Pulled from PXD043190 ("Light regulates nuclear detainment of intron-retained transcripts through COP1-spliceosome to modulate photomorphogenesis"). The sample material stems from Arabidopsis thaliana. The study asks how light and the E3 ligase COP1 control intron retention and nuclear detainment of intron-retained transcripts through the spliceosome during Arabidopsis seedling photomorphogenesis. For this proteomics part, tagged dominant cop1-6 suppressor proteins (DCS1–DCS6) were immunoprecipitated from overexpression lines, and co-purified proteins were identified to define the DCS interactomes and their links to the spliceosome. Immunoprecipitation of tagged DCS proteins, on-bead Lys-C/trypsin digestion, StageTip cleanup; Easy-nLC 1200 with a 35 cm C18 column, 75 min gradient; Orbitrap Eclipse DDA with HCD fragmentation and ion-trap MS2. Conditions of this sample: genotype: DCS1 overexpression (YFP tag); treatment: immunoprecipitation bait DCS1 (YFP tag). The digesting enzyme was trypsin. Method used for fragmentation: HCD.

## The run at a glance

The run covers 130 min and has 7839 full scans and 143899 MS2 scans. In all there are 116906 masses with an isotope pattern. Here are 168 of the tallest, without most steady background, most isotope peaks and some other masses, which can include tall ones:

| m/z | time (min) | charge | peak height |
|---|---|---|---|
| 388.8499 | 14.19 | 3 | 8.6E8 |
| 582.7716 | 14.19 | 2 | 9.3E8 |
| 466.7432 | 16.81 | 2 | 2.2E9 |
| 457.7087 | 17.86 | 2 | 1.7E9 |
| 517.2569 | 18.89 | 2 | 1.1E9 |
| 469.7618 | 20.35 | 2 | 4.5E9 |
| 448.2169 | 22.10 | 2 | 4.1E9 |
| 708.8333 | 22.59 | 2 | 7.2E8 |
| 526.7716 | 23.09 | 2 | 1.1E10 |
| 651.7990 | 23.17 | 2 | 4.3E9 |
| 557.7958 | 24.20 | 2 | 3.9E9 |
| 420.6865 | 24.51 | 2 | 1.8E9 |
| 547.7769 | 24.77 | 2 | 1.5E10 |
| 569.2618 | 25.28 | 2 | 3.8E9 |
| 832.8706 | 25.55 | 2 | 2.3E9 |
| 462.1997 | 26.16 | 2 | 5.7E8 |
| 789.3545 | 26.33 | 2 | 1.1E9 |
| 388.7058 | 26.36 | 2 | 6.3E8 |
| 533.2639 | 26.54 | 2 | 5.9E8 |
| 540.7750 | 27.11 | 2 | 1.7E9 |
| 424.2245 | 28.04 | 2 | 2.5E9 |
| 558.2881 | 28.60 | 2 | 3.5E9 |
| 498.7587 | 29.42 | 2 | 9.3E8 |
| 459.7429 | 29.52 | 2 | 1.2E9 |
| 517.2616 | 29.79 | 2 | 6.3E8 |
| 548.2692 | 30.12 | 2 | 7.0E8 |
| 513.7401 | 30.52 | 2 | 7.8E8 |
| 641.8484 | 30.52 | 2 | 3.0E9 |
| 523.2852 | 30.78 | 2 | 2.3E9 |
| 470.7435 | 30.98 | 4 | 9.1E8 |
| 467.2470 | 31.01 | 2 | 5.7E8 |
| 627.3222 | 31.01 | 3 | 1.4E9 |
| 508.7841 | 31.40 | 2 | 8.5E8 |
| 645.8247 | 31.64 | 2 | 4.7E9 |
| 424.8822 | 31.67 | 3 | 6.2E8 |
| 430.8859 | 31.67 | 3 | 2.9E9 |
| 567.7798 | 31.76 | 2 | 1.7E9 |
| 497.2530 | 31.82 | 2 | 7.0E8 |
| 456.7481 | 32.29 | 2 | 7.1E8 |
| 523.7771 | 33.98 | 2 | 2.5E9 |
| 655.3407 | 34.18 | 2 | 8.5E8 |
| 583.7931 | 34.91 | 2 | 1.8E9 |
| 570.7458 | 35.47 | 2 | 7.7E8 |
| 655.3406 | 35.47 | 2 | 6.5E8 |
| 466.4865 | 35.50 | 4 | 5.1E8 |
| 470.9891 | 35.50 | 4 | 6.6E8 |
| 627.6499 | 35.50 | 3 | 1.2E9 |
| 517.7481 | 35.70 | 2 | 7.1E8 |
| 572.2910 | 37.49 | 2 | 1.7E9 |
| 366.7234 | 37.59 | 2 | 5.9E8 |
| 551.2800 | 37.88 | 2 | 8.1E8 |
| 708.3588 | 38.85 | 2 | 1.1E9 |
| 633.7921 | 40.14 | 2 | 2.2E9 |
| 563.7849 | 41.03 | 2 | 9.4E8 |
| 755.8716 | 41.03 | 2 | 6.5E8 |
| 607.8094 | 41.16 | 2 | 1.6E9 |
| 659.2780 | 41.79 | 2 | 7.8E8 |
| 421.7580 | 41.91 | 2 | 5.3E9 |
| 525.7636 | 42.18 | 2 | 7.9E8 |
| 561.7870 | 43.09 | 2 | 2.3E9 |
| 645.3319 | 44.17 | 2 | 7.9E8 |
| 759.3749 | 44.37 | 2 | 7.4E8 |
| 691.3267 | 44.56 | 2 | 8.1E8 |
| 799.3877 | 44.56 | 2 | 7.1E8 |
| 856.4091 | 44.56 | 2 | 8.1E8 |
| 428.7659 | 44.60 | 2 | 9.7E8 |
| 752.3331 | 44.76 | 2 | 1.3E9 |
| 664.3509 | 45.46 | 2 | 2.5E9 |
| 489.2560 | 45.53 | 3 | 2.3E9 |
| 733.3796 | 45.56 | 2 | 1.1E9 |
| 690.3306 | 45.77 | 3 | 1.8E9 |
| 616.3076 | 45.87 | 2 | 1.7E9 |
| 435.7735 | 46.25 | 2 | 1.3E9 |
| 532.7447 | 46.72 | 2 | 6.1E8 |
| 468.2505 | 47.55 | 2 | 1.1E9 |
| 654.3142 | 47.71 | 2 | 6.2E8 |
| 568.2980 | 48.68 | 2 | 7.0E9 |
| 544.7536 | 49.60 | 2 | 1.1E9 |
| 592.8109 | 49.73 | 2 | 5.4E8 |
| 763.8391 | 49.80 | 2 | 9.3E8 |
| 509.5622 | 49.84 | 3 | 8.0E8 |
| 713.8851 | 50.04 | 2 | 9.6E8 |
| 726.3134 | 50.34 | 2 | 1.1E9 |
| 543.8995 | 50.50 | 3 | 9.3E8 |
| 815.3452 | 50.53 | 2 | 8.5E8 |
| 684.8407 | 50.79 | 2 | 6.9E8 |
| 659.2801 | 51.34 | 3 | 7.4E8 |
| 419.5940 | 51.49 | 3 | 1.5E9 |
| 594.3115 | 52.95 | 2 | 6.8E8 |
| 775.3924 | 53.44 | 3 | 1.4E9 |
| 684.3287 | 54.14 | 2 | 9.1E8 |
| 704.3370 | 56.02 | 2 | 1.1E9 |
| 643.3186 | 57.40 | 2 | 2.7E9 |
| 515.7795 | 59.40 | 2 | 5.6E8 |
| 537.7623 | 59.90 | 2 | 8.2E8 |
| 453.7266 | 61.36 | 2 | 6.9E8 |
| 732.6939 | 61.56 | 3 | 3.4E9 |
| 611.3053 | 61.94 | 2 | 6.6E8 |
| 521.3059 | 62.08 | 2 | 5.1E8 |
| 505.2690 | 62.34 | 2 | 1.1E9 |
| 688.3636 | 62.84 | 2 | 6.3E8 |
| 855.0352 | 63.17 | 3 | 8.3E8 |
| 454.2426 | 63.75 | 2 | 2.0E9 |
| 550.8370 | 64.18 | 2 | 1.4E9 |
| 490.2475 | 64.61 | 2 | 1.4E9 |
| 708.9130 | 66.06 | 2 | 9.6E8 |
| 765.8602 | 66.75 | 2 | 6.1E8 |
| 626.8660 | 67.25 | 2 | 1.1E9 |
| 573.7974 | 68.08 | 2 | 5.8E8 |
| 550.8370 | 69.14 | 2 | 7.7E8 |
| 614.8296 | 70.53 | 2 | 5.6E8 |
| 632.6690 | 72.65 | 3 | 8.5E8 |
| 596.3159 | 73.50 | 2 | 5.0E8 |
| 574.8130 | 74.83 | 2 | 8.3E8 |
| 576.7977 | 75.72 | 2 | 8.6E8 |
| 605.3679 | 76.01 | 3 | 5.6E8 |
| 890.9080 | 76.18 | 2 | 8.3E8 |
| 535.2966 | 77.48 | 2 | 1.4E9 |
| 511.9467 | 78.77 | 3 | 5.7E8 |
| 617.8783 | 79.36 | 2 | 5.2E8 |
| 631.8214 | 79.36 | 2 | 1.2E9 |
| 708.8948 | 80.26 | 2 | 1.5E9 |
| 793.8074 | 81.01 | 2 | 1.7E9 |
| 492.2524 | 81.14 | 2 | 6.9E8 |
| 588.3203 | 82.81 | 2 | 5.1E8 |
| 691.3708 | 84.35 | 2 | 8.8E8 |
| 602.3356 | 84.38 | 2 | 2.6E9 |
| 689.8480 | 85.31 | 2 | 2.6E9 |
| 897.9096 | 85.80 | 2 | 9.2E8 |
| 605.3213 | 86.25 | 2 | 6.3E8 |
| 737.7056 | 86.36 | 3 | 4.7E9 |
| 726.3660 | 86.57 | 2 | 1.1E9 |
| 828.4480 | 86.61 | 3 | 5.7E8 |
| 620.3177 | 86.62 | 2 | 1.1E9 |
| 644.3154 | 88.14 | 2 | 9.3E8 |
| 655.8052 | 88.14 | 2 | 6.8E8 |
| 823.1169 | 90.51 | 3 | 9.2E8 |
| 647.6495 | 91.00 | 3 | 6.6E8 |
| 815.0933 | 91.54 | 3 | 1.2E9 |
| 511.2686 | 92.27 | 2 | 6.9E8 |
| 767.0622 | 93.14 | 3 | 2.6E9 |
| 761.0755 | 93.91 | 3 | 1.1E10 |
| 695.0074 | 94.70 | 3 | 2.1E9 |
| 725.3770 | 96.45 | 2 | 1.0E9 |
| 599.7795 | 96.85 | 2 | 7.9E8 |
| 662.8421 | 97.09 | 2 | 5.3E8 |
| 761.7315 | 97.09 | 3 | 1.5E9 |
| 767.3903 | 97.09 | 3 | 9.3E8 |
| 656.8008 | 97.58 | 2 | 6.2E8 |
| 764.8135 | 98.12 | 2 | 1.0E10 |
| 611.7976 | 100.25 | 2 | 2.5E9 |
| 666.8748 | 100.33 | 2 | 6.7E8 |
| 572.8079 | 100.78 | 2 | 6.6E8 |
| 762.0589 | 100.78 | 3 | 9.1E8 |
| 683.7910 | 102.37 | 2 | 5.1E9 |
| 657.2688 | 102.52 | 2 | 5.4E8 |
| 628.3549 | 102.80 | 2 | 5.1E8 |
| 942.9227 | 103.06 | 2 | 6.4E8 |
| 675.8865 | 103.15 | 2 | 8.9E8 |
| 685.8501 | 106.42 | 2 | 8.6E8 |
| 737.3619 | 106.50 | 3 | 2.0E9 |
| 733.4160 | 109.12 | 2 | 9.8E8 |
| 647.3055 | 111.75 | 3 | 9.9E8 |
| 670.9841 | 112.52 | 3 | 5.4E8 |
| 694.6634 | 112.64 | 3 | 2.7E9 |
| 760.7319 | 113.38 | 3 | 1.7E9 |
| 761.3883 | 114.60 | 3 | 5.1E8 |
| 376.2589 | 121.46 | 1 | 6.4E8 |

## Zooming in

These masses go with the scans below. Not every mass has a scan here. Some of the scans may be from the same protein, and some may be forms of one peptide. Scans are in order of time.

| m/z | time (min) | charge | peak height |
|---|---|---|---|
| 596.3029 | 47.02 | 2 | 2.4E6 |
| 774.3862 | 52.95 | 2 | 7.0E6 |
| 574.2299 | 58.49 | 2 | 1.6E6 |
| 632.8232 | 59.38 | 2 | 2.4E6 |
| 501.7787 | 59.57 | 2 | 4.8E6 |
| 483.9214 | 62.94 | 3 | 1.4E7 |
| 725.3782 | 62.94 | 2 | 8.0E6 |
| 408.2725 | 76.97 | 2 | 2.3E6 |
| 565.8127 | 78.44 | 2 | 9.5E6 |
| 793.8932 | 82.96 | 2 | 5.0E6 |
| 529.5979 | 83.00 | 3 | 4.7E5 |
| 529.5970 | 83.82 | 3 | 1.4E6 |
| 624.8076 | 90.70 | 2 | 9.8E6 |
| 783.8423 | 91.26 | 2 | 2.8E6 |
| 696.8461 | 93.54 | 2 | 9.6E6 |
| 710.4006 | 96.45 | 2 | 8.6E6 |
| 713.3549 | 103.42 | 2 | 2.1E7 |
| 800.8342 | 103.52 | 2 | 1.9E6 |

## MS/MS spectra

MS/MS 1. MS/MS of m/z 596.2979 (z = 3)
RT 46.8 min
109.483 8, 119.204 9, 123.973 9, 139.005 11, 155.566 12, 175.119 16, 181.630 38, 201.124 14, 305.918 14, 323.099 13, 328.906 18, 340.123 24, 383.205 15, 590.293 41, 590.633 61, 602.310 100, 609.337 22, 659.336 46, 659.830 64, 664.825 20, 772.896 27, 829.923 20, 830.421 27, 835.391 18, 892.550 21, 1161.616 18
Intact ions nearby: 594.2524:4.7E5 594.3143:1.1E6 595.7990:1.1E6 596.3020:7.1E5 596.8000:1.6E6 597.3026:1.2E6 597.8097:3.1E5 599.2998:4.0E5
Likeliest peptide: QNNLNPERPDSAYLR - good, 90%
Interpreted peaks: 175.119 [y_1 +R]; 609.337 [y_5]; 602.310 [y_10 2+]; 659.336 [y_11 2+ +N]; 772.896 [y_13 2+ +NL]; 829.923 [y_14 2+ +N]; 340.123 [b_3-NH3]; 590.293 [precursor-H2O 3+]; 590.633 [precursor-NH3 3+]; 383.205 [internal-PER]; 830.421 [y_14 2+ isotope]

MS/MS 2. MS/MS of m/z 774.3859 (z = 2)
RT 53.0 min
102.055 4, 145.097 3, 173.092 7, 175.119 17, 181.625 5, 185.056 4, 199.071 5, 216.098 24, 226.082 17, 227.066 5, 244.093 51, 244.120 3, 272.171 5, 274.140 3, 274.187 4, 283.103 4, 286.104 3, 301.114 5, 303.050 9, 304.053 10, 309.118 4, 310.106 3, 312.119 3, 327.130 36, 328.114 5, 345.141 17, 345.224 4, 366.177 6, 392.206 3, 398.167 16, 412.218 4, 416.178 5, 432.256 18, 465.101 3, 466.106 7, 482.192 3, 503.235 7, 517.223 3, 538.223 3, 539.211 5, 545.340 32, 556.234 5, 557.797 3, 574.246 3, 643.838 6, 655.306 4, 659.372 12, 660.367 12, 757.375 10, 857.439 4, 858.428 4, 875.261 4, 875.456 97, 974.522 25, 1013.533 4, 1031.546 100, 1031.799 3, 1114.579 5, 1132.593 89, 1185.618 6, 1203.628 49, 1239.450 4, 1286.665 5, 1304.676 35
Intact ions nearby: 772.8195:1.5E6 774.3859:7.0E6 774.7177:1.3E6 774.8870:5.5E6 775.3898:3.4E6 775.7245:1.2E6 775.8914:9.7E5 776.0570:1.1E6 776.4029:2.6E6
Likeliest peptide: NETATGVTNDISAVR - firm, 99%
Interpreted peaks: 175.119 [y_1 +R]; 274.187 [y_2 +V]; 345.224 [y_3 +A]; 432.256 [y_4 +S]; 545.340 [y_5 +I]; 660.367 [y_6 +D]; 875.456 [y_8 +TN]; 974.522 [y_9 +V]; 1031.546 [y_10 +G]; 1132.593 [y_11 +T]; 1203.628 [y_12 +A]; 1304.676 [y_13 +T]; 244.093 [b_2 +NE]; 345.141 [b_3 +T]; 416.178 [b_4 +A]; 517.223 [b_5 +T]; 574.246 [b_6 +G]; 757.375 [y_7-NH3]; 857.439 [y_8-H2O]; 858.428 [y_8-NH3]; 1013.533 [y_10-H2O]; 1114.579 [y_11-H2O]; 557.797 [y_11-H2O 2+]; 1185.618 [y_12-H2O]; 1286.665 [y_13-H2O]; 643.838 [y_13-H2O 2+]; 226.082 [b_2-H2O]; 227.066 [b_2-NH3]; 327.130 [b_3-H2O]; 328.114 [b_3-NH3]; 398.167 [b_4-H2O]; 556.234 [b_6-H2O]; 655.306 [b_7-H2O]; 216.098 [a_2]; 145.097 [internal-TA-CO]; 173.092 [internal-TA]; 274.140 [internal-TAT]; 102.055 [imm E]

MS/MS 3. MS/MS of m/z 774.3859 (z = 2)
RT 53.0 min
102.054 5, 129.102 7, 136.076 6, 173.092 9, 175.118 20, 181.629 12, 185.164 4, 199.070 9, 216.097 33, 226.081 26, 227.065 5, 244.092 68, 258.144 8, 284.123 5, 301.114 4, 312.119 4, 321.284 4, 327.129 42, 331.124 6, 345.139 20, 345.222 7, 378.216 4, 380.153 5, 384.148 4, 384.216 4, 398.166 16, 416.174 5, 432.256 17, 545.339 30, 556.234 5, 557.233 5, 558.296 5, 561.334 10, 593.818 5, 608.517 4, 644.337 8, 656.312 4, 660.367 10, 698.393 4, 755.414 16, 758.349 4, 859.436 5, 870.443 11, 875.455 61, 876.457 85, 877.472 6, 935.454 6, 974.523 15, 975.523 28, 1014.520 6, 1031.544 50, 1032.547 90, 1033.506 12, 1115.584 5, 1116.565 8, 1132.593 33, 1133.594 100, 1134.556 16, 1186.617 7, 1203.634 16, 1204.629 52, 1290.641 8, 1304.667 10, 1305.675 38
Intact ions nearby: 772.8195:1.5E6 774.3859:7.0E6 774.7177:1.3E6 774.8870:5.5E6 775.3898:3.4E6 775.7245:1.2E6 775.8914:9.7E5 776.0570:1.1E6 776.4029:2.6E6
Same precursor as scan 2 and at about the same time. Shared peaks include that scan's y_5, y_6, y_8, y_9, y_10, y_11, y_12 and y_13.
Likeliest peptide: NETATGVTNDISAVR - firm, 99%
Interpreted peaks: 175.118 [y_1 +R]; 345.222 [y_3 +AV]; 432.256 [y_4 +S]; 545.339 [y_5 +I]; 660.367 [y_6 +D]; 875.455 [y_8 +TN]; 974.523 [y_9 +V]; 1031.544 [y_10 +G]; 1132.593 [y_11 +T]; 1203.634 [y_12 +A]; 1304.667 [y_13 +T]; 244.092 [b_2 +NE]; 345.139 [b_3 +T]; 416.174 [b_4 +A]; 1014.520 [y_10-NH3]; 226.081 [b_2-H2O]; 227.065 [b_2-NH3]; 327.129 [b_3-H2O]; 398.166 [b_4-H2O]; 556.234 [b_6-H2O]; 216.097 [a_2]; 173.092 [internal-TA]; 258.144 [internal-TGV]; 331.124 [internal-TND]; 102.054 [imm E]

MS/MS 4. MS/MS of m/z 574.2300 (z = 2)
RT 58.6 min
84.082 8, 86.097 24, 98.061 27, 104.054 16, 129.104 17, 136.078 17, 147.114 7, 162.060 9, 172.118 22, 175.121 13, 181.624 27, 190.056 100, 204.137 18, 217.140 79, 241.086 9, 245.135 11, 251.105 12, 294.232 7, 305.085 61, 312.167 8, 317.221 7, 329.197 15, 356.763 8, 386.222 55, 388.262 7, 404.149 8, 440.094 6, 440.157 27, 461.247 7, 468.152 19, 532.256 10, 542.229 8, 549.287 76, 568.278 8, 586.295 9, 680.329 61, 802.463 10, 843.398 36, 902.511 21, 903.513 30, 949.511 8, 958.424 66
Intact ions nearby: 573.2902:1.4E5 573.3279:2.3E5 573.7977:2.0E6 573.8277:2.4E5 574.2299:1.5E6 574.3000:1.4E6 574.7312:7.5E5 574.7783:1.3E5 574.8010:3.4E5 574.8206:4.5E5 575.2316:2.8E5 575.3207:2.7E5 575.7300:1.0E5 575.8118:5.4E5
Likeliest peptide: [Acetyl]-M[Oxidation]DYMYGPGR - firm, 99%
Interpreted peaks: 175.121 [y_1 +R]; 329.197 [y_3 +PG]; 386.222 [y_4 +G]; 549.287 [y_5 +Y]; 680.329 [y_6 +M]; 843.398 [y_7 +Y]; 958.424 [y_8 +D]; 190.056 [b_1 +[Acetyl]-M[Oxidation]]; 305.085 [b_2 +D]; 468.152 [b_3 +Y]; 532.256 [y_5-NH3]; 241.086 [b_2-CH4SO]; 404.149 [b_3-CH4SO]; 162.060 [a_1]; 440.157 [a_3]; 104.054 [imm M]; 136.078 [imm Y]

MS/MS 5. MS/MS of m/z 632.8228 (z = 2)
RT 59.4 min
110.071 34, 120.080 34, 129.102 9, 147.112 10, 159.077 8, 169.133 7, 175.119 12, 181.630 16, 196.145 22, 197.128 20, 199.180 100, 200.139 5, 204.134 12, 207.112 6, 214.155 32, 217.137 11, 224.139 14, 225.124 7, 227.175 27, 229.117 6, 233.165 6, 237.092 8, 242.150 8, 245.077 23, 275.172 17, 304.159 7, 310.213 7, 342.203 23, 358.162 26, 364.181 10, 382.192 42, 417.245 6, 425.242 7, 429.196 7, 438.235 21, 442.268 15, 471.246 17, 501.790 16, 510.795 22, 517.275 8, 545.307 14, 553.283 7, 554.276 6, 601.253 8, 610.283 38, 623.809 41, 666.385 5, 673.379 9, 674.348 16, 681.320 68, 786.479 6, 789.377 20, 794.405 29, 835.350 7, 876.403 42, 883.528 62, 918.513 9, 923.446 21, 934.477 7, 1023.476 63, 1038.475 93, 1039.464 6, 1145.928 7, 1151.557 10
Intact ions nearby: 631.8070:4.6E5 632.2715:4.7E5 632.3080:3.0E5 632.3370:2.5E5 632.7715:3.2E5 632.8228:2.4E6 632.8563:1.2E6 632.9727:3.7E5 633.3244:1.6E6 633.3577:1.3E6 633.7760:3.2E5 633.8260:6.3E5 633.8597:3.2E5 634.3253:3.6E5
Likeliest peptide: IIDEIAGDYAGK - firm, 99%
Interpreted peaks: 147.112 [y_1 +K]; 204.134 [y_2 +G]; 275.172 [y_3 +A]; 438.235 [y_4 +Y]; 610.283 [y_6 +GD]; 681.320 [y_7 +A]; 794.405 [y_8 +I]; 923.446 [y_9 +E]; 1038.475 [y_10 +D]; 1151.557 [y_11 +I]; 227.175 [b_2 +II]; 342.203 [b_3 +D]; 471.246 [b_4 +E]; 129.102 [y_1-H2O]; 199.180 [a_2]; 229.117 [internal-ID]; 242.150 [internal-IAG]; 245.077 [internal-DE]; 358.162 [internal-IDE]; 429.196 [internal-DEIA]

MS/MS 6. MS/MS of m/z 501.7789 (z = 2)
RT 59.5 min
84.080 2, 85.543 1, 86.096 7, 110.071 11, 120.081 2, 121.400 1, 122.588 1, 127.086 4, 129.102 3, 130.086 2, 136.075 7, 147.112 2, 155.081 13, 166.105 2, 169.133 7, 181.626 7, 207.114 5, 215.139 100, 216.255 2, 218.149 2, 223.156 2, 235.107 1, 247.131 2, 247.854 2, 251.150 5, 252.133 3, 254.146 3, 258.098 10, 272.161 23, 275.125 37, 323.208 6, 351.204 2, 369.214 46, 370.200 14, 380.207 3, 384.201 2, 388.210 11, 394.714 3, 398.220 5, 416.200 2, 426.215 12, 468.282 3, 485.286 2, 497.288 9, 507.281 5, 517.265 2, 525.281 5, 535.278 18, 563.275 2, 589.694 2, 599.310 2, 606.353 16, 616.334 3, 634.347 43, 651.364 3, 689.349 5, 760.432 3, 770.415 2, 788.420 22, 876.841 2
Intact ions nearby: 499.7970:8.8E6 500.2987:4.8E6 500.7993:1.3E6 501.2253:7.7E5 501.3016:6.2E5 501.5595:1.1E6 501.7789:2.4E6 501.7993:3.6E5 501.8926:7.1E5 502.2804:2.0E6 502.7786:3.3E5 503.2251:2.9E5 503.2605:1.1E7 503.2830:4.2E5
Likeliest peptide: HHLFVPGPV - firm, 99%
Interpreted peaks: 215.139 [y_2 +PV]; 272.161 [y_3 +G]; 369.214 [y_4 +P]; 468.282 [y_5 +V]; 275.125 [b_2 +HH]; 388.210 [b_3 +L]; 535.278 [b_4 +F]; 634.347 [b_5 +V]; 788.420 [b_7 +PG]; 394.714 [b_7 2+]; 351.204 [y_4-H2O]; 370.200 [b_3-H2O]; 517.265 [b_4-H2O]; 616.334 [b_5-H2O]; 770.415 [b_7-H2O]; 247.131 [a_2]; 507.281 [a_4]; 606.353 [a_5]; 760.432 [a_7]; 127.086 [internal-PG-CO]; 155.081 [internal-PG]; 223.156 [internal-HL-CO]; 251.150 [internal-HL]; 252.133 [internal-PGP]; 398.220 [internal-HLF]; 497.288 [internal-HLFV]; 86.096 [imm L/I]; 110.071 [imm H]; 120.081 [imm F]

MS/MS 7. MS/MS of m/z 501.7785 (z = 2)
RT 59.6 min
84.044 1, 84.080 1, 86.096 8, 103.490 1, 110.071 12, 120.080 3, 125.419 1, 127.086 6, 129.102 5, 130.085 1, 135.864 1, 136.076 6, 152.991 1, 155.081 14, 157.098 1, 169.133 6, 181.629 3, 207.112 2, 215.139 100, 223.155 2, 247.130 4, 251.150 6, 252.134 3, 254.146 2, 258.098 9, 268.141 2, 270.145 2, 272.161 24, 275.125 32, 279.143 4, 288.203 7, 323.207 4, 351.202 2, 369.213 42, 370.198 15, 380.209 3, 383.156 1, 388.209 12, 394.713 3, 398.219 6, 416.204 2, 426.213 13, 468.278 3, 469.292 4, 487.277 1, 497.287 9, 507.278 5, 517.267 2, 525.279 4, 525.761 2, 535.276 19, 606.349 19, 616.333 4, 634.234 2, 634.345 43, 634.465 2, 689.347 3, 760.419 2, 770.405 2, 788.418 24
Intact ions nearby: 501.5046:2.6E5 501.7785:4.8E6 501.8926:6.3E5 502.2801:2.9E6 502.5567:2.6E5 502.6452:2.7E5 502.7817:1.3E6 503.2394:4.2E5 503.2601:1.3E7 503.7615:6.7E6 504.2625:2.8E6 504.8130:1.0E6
Same precursor as scan 6 and at about the same time. Recurring here: scan 6's b_4, b_5, b_7, b_7 2+, y_2, y_3, y_4 and y_5.
Likeliest peptide: HHLFVPGPV - firm, 99%
Interpreted peaks: 215.139 [y_2 +PV]; 272.161 [y_3 +G]; 369.213 [y_4 +P]; 468.278 [y_5 +V]; 275.125 [b_2 +HH]; 388.209 [b_3 +L]; 535.276 [b_4 +F]; 268.141 [b_4 2+]; 634.345 [b_5 +V]; 788.418 [b_7 +PG]; 394.713 [b_7 2+]; 351.202 [y_4-H2O]; 370.198 [b_3-H2O]; 517.267 [b_4-H2O]; 616.333 [b_5-H2O]; 770.405 [b_7-H2O]; 247.130 [a_2]; 507.278 [a_4]; 606.349 [a_5]; 760.419 [a_7]; 127.086 [internal-PG-CO]; 155.081 [internal-PG]; 223.155 [internal-HL-CO]; 251.150 [internal-HL]; 252.134 [internal-PGP]; 398.219 [internal-HLF]; 497.287 [internal-HLFV]; 86.096 [imm L/I]; 110.071 [imm H]; 120.080 [imm F]

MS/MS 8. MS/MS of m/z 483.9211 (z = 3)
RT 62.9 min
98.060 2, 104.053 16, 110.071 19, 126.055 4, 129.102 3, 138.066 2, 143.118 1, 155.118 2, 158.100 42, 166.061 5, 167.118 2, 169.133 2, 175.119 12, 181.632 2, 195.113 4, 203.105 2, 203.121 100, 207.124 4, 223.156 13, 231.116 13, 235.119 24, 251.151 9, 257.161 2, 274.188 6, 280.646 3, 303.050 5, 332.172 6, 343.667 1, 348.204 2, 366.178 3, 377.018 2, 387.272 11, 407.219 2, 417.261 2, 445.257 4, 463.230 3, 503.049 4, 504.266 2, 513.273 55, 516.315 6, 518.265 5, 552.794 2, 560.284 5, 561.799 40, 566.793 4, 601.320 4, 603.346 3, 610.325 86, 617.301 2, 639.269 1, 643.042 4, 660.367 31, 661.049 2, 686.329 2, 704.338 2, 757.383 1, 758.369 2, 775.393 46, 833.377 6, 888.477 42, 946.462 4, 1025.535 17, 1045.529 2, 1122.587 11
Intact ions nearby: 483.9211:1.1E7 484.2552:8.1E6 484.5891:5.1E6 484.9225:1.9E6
Likeliest peptide: MVPPHIDGSEIVR - firm, 99%
Interpreted peaks: 175.119 [y_1 +R]; 274.188 [y_2 +V]; 387.272 [y_3 +I]; 516.315 [y_4 +E]; 603.346 [y_5 +S]; 660.367 [y_6 +G]; 775.393 [y_7 +D]; 888.477 [y_8 +I]; 1025.535 [y_9 +H]; 513.273 [y_9 2+]; 1122.587 [y_10 +P]; 561.799 [y_10 2+]; 610.325 [y_11 2+ +P]; 407.219 [y_11 3+]; 231.116 [b_2 +MV]; 257.161 [y_2-NH3]; 757.383 [y_7-H2O]; 758.369 [y_7-NH3]; 504.266 [y_9-H2O 2+]; 552.794 [y_10-H2O 2+]; 601.320 [y_11-H2O 2+]; 203.121 [a_2]; 167.118 [internal-PP-CO]; 195.113 [internal-PP]; 207.124 [internal-PH-CO]; 223.156 [internal-HI-CO]; 235.119 [internal-PH]; 251.151 [internal-HI]; 332.172 [internal-PPH]; 348.204 [internal-PHI]; 366.178 [internal-HID]; 445.257 [internal-PPHI]; 463.230 [internal-PHID]; 560.284 [internal-PPHID]; 617.301 [internal-PPHIDG]; 104.053 [imm M]; 110.071 [imm H]

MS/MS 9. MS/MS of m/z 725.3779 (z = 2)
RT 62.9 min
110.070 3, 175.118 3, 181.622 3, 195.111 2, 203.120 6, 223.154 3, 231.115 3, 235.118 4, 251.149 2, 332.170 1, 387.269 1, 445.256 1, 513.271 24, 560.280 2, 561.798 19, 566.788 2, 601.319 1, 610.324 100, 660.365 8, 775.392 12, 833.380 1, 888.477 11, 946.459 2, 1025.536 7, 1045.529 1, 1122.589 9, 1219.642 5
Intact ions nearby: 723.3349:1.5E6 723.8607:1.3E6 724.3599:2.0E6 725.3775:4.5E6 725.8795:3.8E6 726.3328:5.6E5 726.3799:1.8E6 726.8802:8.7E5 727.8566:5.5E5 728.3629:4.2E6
The same neutral mass as scan 8, at another charge and at about the same time. The peaks in common include scan 8's y_6, y_7, y_8, y_9, y_9 2+, y_10, y_10 2+ and y_11 2+.
Likeliest peptide: MVPPHIDGSEIVR - firm, 99%
Interpreted peaks: 175.118 [y_1 +R]; 387.269 [y_3 +IV]; 660.365 [y_6 +GSE]; 775.392 [y_7 +D]; 888.477 [y_8 +I]; 1025.536 [y_9 +H]; 513.271 [y_9 2+]; 1122.589 [y_10 +P]; 561.798 [y_10 2+]; 1219.642 [y_11 +P]; 610.324 [y_11 2+]; 231.115 [b_2 +MV]; 601.319 [y_11-H2O 2+]; 203.120 [a_2]; 195.111 [internal-PP]; 223.154 [internal-HI-CO]; 235.118 [internal-PH]; 251.149 [internal-HI]; 332.170 [internal-PPH]; 445.256 [internal-PPHI]; 560.280 [internal-PPHID]; 110.070 [imm H]

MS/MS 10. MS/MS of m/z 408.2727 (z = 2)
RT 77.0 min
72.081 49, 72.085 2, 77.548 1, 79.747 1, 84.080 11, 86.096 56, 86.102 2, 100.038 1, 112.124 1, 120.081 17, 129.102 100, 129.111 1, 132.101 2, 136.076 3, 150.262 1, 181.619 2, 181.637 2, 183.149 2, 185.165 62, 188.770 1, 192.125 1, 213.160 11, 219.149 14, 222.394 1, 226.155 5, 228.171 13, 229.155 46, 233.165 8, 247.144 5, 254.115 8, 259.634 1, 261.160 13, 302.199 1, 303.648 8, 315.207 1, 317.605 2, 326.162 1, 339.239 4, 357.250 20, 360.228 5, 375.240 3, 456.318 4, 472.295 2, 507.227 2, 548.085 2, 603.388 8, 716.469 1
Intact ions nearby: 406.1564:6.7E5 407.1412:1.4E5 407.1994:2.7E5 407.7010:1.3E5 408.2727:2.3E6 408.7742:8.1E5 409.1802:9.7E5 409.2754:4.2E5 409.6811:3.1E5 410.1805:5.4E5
Likeliest peptide: VLFVKPL - firm, 99%
Interpreted peaks: 132.101 [y_1 +L]; 229.155 [y_2 +P]; 357.250 [y_3 +K]; 456.318 [y_4 +V]; 603.388 [y_5 +F]; 302.199 [y_5 2+]; 716.469 [y_6 +L]; 213.160 [b_2 +VL]; 360.228 [b_3 +F]; 339.239 [y_3-H2O]; 185.165 [a_2]; 219.149 [internal-FV-CO]; 226.155 [internal-KP]; 228.171 [internal-VK]; 233.165 [internal-LF-CO]; 247.144 [internal-FV]; 261.160 [internal-LF]; 375.240 [internal-FVK]; 472.295 [internal-FVKP]; 72.081 [imm V]; 84.080 [imm K-NH3]; 86.096 [imm L/I]; 120.081 [imm F]

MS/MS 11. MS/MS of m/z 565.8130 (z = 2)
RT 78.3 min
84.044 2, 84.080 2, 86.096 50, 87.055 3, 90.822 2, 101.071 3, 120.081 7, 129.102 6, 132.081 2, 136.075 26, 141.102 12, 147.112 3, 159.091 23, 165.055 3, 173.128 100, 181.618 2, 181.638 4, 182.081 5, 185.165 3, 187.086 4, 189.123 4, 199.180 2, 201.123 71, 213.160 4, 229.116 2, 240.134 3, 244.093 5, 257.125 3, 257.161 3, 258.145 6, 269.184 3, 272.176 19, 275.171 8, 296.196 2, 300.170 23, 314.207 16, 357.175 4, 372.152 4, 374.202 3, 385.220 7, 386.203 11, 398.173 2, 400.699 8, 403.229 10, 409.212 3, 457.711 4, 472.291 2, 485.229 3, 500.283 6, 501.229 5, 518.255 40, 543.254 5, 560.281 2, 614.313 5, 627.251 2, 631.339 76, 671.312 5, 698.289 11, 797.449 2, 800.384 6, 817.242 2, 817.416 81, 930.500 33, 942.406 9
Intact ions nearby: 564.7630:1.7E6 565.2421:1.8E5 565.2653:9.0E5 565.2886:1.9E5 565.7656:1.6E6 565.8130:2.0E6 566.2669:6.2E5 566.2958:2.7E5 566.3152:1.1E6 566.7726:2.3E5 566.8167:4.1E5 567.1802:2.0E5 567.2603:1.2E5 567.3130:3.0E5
Likeliest peptide: SLLWIDQQK - firm, 99%
Interpreted peaks: 147.112 [y_1 +K]; 275.171 [y_2 +Q]; 403.229 [y_3 +Q]; 518.255 [y_4 +D]; 631.339 [y_5 +I]; 817.416 [y_6 +W]; 409.212 [y_6 2+]; 930.500 [y_7 +L]; 201.123 [b_2 +SL]; 314.207 [b_3 +L]; 500.283 [b_4 +W]; 129.102 [y_1-H2O]; 257.161 [y_2-H2O]; 258.145 [y_2-NH3]; 385.220 [y_3-H2O]; 386.203 [y_3-NH3]; 501.229 [y_4-NH3]; 614.313 [y_5-NH3]; 800.384 [y_6-NH3]; 400.699 [y_6-NH3 2+]; 296.196 [b_3-H2O]; 173.128 [a_2]; 472.291 [a_4]; 229.116 [internal-ID]; 244.093 [internal-DQ]; 257.125 [internal-QQ]; 272.176 [internal-LW-CO]; 300.170 [internal-LW]; 357.175 [internal-IDQ]; 372.152 [internal-DQQ]; 543.254 [internal-WIDQ]; 84.044 [imm Q-NH3]; 84.080 [imm K-NH3]; 86.096 [imm L/I]; 101.071 [imm Q]; 159.091 [imm W]

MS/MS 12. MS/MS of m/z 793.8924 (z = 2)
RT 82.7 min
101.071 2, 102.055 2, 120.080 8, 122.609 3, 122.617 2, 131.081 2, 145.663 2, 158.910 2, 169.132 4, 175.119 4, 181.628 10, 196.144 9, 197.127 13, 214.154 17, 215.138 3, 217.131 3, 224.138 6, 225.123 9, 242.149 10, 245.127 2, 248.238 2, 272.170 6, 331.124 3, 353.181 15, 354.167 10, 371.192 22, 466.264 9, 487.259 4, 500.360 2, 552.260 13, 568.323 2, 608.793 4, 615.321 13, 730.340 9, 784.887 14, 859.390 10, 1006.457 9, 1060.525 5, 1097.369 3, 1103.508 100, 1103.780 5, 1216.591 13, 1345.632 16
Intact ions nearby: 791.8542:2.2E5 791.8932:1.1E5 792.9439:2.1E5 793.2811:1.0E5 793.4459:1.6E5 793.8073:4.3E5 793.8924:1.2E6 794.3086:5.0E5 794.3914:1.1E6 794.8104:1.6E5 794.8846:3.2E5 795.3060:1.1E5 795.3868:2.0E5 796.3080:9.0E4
Likeliest peptide: QIELPFEDQSQPR - firm, 99%
Interpreted peaks: 175.119 [y_1 +R]; 272.170 [y_2 +P]; 487.259 [y_4 +SQ]; 615.321 [y_5 +Q]; 730.340 [y_6 +D]; 859.390 [y_7 +E]; 1006.457 [y_8 +F]; 1103.508 [y_9 +P]; 552.260 [y_9 2+]; 1216.591 [y_10 +L]; 608.793 [y_10 2+]; 1345.632 [y_11 +E]; 242.149 [b_2 +QI]; 371.192 [b_3 +E]; 224.138 [b_2-H2O]; 225.123 [b_2-NH3]; 353.181 [b_3-H2O]; 354.167 [b_3-NH3]; 466.264 [b_4-H2O]; 101.071 [a_1]; 214.154 [a_2]; 784.887 [precursor-H2O 2+]; 217.131 [internal-PF-CO]; 245.127 [internal-PF]; 331.124 [internal-DQS]; 102.055 [imm E]; 120.080 [imm F]

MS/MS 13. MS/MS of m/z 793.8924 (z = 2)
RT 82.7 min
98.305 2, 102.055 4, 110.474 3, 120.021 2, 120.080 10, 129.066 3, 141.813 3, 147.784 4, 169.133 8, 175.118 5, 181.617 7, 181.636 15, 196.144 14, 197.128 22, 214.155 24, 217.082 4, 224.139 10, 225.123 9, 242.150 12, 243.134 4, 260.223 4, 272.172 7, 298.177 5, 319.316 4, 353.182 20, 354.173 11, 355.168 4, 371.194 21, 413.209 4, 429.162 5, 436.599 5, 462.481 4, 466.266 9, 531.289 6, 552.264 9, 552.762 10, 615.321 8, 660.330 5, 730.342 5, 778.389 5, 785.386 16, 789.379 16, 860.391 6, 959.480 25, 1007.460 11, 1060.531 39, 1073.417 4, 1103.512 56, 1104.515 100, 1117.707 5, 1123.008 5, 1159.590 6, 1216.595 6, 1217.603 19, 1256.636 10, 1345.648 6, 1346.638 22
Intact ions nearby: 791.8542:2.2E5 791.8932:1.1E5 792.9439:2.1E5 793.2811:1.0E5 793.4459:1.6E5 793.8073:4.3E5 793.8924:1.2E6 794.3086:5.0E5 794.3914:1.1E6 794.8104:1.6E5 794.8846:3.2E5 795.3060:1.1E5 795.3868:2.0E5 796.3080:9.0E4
Same precursor as scan 12 and at about the same time. Shared peaks include scan 12's y_1, y_2, y_5, y_6, y_9, y_9 2+, y_10 and y_11.
Likeliest peptide: QIELPFEDQSQPR - firm, 99%
Interpreted peaks: 175.118 [y_1 +R]; 272.172 [y_2 +P]; 615.321 [y_5 +QSQ]; 730.342 [y_6 +D]; 1103.512 [y_9 +PFE]; 552.264 [y_9 2+]; 1216.595 [y_10 +L]; 1345.648 [y_11 +E]; 242.150 [b_2 +QI]; 371.194 [b_3 +E]; 224.139 [b_2-H2O]; 225.123 [b_2-NH3]; 353.182 [b_3-H2O]; 466.266 [b_4-H2O]; 214.155 [a_2]; 785.386 [precursor-NH3 2+]; 102.055 [imm E]; 120.080 [imm F]; 552.762 [y_9 2+ isotope]

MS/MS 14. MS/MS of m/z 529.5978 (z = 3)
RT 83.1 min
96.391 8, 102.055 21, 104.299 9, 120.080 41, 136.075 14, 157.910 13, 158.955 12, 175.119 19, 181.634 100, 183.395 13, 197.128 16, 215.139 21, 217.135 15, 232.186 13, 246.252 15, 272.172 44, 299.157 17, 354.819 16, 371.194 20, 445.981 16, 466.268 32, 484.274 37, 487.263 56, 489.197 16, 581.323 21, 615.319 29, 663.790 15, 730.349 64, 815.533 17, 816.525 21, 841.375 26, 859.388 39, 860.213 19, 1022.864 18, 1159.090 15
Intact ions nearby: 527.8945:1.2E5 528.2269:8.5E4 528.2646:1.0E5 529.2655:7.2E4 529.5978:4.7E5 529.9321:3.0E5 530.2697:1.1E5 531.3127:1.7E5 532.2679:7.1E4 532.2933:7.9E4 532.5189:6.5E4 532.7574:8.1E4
Same neutral mass as scan 12, in a different charge state and at about the same time. Shared peaks include that scan's b_3, y_1, y_2, y_4, y_5, y_6 and y_7.
Likeliest peptide: QIELPFEDQSQPR - firm, 99%
Interpreted peaks: 175.119 [y_1 +R]; 272.172 [y_2 +P]; 487.263 [y_4 +SQ]; 615.319 [y_5 +Q]; 730.349 [y_6 +D]; 859.388 [y_7 +E]; 371.194 [b_3 +QIE]; 484.274 [b_4 +L]; 581.323 [b_5 +P]; 299.157 [y_5-H2O 2+]; 841.375 [y_7-H2O]; 466.268 [b_4-H2O]; 489.197 [internal-PFED]; 102.055 [imm E]; 120.080 [imm F]

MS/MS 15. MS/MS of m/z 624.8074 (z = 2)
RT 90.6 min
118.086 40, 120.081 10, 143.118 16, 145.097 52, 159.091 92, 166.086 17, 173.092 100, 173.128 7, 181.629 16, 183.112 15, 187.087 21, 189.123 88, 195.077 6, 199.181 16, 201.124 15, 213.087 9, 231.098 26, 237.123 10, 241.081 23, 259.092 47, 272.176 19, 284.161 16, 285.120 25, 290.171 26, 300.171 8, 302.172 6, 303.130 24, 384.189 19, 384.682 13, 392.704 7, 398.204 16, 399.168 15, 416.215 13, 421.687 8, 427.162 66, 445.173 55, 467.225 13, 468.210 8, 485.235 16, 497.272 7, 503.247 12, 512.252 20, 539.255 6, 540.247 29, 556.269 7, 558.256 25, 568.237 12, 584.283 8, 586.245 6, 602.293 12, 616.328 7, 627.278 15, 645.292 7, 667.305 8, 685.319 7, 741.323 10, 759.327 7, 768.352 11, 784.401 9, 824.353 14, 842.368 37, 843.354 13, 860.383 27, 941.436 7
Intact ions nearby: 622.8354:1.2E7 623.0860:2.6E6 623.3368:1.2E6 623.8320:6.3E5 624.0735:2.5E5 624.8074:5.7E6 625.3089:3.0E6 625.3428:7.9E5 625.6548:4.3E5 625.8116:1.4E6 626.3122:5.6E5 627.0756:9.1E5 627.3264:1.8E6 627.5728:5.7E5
Likeliest peptide: EEWISNTVTAV - firm, 99%
Interpreted peaks: 118.086 [y_1 +V]; 189.123 [y_2 +A]; 290.171 [y_3 +T]; 259.092 [b_2 +EE]; 445.173 [b_3 +W]; 558.256 [b_4 +I]; 645.292 [b_5 +S]; 759.327 [b_6 +N]; 860.383 [b_7 +T]; 241.081 [b_2-H2O]; 427.162 [b_3-H2O]; 540.247 [b_4-H2O]; 627.278 [b_5-H2O]; 741.323 [b_6-H2O]; 842.368 [b_7-H2O]; 843.354 [b_7-NH3]; 941.436 [b_8-H2O]; 231.098 [a_2]; 145.097 [internal-TA-CO]; 173.092 [internal-TA]; 173.128 [internal-IS-CO]; 183.112 [internal-IS-H2O]; 201.124 [internal-IS]; 272.176 [internal-WI-CO]; 284.161 [internal-TVT-H2O]; 285.120 [internal-SNT-H2O]; 300.171 [internal-WI]; 302.172 [internal-TVT]; 303.130 [internal-SNT]; 416.215 [internal-ISNT]; 159.091 [imm W]

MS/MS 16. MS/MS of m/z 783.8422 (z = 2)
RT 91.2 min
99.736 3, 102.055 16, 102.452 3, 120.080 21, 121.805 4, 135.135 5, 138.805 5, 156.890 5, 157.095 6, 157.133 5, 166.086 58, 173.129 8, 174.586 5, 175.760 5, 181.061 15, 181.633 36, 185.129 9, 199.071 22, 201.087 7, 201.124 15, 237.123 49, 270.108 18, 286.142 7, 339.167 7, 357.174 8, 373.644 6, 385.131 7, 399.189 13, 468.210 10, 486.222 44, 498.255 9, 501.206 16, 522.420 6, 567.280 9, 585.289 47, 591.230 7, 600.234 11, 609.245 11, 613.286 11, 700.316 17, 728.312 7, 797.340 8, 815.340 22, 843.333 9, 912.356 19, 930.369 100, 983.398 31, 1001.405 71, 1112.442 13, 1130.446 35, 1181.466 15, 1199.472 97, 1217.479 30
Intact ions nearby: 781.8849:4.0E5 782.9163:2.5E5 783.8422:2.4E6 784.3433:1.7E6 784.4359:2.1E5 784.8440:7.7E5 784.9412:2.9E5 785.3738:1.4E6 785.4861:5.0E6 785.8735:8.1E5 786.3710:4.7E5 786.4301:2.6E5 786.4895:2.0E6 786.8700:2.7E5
Likeliest peptide: SPTAEVDDDAESLAF - firm, 99%
Interpreted peaks: 166.086 [y_1 +F]; 237.123 [y_2 +A]; 286.142 [b_3 +SPT]; 357.174 [b_4 +A]; 486.222 [b_5 +E]; 585.289 [b_6 +V]; 700.316 [b_7 +D]; 815.340 [b_8 +D]; 930.369 [b_9 +D]; 1001.405 [b_10 +A]; 1130.446 [b_11 +E]; 1217.479 [b_12 +S]; 339.167 [b_4-H2O]; 468.210 [b_5-H2O]; 567.280 [b_6-H2O]; 797.340 [b_8-H2O]; 912.356 [b_9-H2O]; 983.398 [b_10-H2O]; 1112.442 [b_11-H2O]; 1199.472 [b_12-H2O]; 157.095 [a_2]; 157.133 [internal-LA-CO]; 173.129 [internal-SL-CO]; 185.129 [internal-LA]; 201.087 [internal-AE]; 201.124 [internal-SL]; 399.189 [internal-PTAE]; 498.255 [internal-PTAEV]; 613.286 [internal-PTAEVD]; 102.055 [imm E]; 120.080 [imm F]

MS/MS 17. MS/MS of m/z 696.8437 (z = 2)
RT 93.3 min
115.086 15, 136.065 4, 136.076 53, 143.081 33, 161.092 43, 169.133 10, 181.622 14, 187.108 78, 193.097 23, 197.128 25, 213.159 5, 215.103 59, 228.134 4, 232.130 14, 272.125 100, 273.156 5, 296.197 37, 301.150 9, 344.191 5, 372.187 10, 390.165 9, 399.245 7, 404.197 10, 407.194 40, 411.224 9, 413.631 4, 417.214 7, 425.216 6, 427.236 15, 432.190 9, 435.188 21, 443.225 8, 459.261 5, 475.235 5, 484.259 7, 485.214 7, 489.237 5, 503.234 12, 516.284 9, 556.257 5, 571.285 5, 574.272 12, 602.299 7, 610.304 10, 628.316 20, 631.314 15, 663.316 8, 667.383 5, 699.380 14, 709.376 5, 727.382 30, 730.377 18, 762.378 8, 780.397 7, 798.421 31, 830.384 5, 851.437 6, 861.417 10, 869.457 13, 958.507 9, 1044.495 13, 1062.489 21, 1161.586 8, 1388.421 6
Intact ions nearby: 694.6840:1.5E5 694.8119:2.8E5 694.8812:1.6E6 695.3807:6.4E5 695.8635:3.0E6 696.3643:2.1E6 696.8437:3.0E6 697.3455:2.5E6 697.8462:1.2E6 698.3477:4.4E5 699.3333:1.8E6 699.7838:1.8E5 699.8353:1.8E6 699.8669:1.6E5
Likeliest peptide: DVGYPVVMGSGVAAA - firm, 99%
Interpreted peaks: 161.092 [y_2 +AA]; 232.130 [y_3 +A]; 663.316 [y_8]; 762.378 [y_9 +V]; 958.507 [y_11 +PV]; 215.103 [b_2 +DV]; 272.125 [b_3 +G]; 435.188 [b_4 +Y]; 631.314 [b_6 +PV]; 730.377 [b_7 +V]; 861.417 [b_8 +M]; 1062.489 [b_11 +GSG]; 143.081 [y_2-H2O]; 1044.495 [b_11-H2O]; 187.108 [a_2]; 407.194 [a_4]; 169.133 [internal-PV-CO]; 197.128 [internal-PV]; 228.134 [internal-GVA]; 296.197 [internal-PVV]; 301.150 [internal-GSGV]; 417.214 [internal-VGYP]; 427.236 [internal-PVVM]; 459.261 [internal-YPVV]; 484.259 [internal-PVVMG]; 136.076 [imm Y]

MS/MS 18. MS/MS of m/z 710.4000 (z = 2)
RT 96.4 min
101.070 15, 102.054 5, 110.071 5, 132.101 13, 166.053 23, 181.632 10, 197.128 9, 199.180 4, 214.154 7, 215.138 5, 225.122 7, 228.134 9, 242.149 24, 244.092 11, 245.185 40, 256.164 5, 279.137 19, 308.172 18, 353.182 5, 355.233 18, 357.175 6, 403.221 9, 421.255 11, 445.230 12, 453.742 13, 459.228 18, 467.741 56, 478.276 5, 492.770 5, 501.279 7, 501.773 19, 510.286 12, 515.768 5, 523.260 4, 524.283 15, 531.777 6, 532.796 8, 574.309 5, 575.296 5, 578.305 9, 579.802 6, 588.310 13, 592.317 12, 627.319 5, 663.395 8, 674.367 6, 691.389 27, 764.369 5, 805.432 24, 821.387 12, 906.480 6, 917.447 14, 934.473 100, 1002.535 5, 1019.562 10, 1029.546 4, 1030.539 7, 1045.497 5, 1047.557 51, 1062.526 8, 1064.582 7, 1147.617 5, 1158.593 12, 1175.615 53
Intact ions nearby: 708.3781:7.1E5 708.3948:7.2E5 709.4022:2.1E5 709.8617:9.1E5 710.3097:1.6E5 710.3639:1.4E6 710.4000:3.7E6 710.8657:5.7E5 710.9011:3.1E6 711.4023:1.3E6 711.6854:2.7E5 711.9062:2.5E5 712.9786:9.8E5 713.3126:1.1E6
Likeliest peptide: IGHLGNVNELQLL - firm, 99%
Interpreted peaks: 132.101 [y_1 +L]; 245.185 [y_2 +L]; 308.172 [b_3 +IGH]; 421.255 [b_4 +L]; 478.276 [b_5 +G]; 592.317 [b_6 +N]; 691.389 [b_7 +V]; 805.432 [b_8 +N]; 403.221 [b_8 2+]; 934.473 [b_9 +E]; 467.741 [b_9 2+]; 1047.557 [b_10 +L]; 524.283 [b_10 2+]; 1175.615 [b_11 +Q]; 588.310 [b_11 2+]; 355.233 [y_3-H2O]; 574.309 [b_6-H2O]; 575.296 [b_6-NH3]; 674.367 [b_7-NH3]; 917.447 [b_9-NH3]; 459.228 [b_9-NH3 2+]; 1029.546 [b_10-H2O]; 1030.539 [b_10-NH3]; 515.768 [b_10-NH3 2+]; 1158.593 [b_11-NH3]; 579.802 [b_11-NH3 2+]; 663.395 [a_7]; 906.480 [a_9]; 1019.562 [a_10]; 1147.617 [a_11]; 214.154 [internal-LQ-CO]; 242.149 [internal-LQ]; 244.092 [internal-NE]; 357.175 [internal-NEL]; 101.070 [imm Q]; 102.054 [imm E]; 110.071 [imm H]

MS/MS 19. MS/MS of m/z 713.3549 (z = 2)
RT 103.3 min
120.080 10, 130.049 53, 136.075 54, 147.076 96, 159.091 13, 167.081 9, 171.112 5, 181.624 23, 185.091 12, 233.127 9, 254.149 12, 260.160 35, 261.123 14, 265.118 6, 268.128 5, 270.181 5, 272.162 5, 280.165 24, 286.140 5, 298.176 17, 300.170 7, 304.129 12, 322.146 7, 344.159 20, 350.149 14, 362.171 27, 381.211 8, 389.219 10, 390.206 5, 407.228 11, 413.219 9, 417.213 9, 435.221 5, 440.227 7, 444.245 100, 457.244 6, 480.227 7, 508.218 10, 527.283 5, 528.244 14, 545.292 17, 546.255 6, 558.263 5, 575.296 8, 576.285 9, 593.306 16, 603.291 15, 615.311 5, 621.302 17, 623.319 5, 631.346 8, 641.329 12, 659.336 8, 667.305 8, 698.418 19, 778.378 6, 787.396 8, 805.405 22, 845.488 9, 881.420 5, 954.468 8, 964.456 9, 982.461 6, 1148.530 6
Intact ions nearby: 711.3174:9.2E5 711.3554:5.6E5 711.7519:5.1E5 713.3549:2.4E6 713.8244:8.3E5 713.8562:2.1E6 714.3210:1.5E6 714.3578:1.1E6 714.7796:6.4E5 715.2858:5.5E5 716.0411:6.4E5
Likeliest peptide: LGTYWPYTPSIQ - firm, 99%
Interpreted peaks: 147.076 [y_1 +Q]; 260.160 [y_2 +I]; 444.245 [y_4 +PS]; 545.292 [y_5 +T]; 805.405 [y_7 +PY]; 171.112 [b_2 +LG]; 272.162 [b_3 +T]; 435.221 [b_4 +Y]; 621.302 [b_5 +W]; 881.420 [b_7 +PY]; 982.461 [b_8 +T]; 130.049 [y_1-NH3]; 527.283 [y_5-H2O]; 787.396 [y_7-H2O]; 254.149 [b_3-H2O]; 417.213 [b_4-H2O]; 603.291 [b_5-H2O]; 964.456 [b_8-H2O]; 1148.530 [b_10-H2O]; 407.228 [a_4]; 593.306 [a_5]; 954.468 [a_8]; 167.081 [internal-PS-H2O]; 185.091 [internal-PS]; 233.127 [internal-PY-CO]; 261.123 [internal-PY]; 265.118 [internal-TY]; 268.128 [internal-TPS-H2O]; 280.165 [internal-PSI-H2O]; 286.140 [internal-TPS]; 298.176 [internal-PSI]; 344.159 [internal-PYT-H2O]; 350.149 [internal-YW]; 362.171 [internal-PYT]; 508.218 [internal-GTYW]; 546.255 [internal-PYTPS]; 659.336 [internal-PYTPSI]; 136.075 [imm Y]; 159.091 [imm W]

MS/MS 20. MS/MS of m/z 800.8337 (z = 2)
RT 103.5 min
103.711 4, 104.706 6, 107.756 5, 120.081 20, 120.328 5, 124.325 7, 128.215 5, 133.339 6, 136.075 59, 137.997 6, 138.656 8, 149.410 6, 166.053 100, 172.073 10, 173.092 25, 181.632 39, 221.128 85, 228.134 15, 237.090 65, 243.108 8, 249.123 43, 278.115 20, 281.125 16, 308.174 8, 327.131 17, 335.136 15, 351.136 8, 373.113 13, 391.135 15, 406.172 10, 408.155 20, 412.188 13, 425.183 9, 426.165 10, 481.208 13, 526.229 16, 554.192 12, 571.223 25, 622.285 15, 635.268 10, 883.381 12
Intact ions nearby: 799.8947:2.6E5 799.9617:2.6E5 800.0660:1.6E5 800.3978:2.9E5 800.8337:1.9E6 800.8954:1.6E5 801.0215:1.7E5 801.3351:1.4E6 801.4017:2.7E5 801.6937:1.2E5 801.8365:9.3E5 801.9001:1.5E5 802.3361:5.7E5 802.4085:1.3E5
Likeliest peptide: TFYNLEDFYGNAM[Oxidation] - firm, 99%
Interpreted peaks: 166.053 [y_1 +M[Oxidation]]; 237.090 [y_2 +A]; 351.136 [y_3 +N]; 408.155 [y_4 +G]; 571.223 [y_5 +Y]; 249.123 [b_2 +TF]; 412.188 [b_3 +Y]; 526.229 [b_4 +N]; 883.381 [b_7 +LED]; 173.092 [y_2-CH4SO]; 554.192 [y_5-NH3]; 622.285 [b_5-NH3]; 221.128 [a_2]; 172.073 [internal-GN]; 228.134 [internal-NL]; 243.108 [internal-GNA]; 278.115 [internal-YN]; 335.136 [internal-YGN]; 406.172 [internal-YGNA]; 425.183 [internal-FYN]; 426.165 [internal-DFY]; 120.081 [imm F]; 136.075 [imm Y]

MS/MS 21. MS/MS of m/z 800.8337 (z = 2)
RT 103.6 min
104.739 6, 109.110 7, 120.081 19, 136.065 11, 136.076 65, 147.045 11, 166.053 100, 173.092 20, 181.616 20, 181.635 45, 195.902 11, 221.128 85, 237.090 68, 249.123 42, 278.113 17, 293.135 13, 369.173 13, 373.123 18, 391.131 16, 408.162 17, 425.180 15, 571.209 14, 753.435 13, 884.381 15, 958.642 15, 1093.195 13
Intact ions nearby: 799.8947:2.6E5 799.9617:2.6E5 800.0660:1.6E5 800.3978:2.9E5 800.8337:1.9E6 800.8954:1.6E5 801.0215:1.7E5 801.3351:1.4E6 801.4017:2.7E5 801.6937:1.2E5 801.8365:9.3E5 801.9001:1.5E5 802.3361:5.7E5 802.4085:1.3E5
Same precursor as scan 20 and at about the same time. Shared peaks include scan 20's b_2, y_1 and y_2.
Likeliest peptide: TFYNLEDFYGNAM[Oxidation] - good, 90%
Interpreted peaks: 166.053 [y_1 +M[Oxidation]]; 237.090 [y_2 +A]; 249.123 [b_2 +TF]; 173.092 [y_2-CH4SO]; 391.131 [y_4-NH3]; 221.128 [a_2]; 278.113 [internal-YN]; 425.180 [internal-FYN]; 120.081 [imm F]; 136.076 [imm Y]

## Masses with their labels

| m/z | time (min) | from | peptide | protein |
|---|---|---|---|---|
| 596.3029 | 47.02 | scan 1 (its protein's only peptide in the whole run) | QNNLNPERPDSAYLR | UPF2 (rests on one peptide) |
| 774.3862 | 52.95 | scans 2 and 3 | NETATGVTNDISAVR | AGT1 |
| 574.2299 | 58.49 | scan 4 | [Acetyl]-M[Oxidation]DYMYGPGR | AGT1 |
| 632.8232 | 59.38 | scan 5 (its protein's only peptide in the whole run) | IIDEIAGDYAGK | GAT1 (rests on one peptide) |
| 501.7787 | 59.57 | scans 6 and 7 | HHLFVPGPV | AGT1 |
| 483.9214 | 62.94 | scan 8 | MVPPHIDGSEIVR | AGT1 |
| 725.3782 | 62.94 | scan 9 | MVPPHIDGSEIVR | AGT1 |
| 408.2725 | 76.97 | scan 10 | VLFVKPL | IJ |
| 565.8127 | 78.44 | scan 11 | SLLWIDQQK | AGT1 |
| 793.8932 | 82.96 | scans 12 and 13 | QIELPFEDQSQPR | IJ |
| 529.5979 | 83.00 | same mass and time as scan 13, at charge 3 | QIELPFEDQSQPR | IJ |
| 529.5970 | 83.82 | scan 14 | QIELPFEDQSQPR | IJ |
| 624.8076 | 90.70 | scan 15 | EEWISNTVTAV | AGT1 |
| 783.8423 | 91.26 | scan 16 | SPTAEVDDDAESLAF | IJ |
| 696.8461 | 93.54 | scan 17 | DVGYPVVMGSGVAAA | AGT1 |
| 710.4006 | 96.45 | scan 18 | IGHLGNVNELQLL | AGT1 |
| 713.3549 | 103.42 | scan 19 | LGTYWPYTPSIQ | AGT1 |
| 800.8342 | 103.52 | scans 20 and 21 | TFYNLEDFYGNAM[Oxidation] | IJ |

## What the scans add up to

- Scans 2, 3, 4, 6, 7, 8, 9, 11, 15, 17, 18 and 19: 9 peptides of Serine--glyoxylate aminotransferase (AGT1, Q56YA5). These scans cover residues 1-18, 96-104, 146-160, 243-254, 301-324, 348-360 and 372-386 of its 401 residues.
- Scans 10, 12, 13, 14, 16, 20 and 21: 4 peptides of Protein Iojap, chloroplastic (IJ, Q9LDY9). These scans cover residues 109-123, 141-147 and 212-237 of its 238 residues.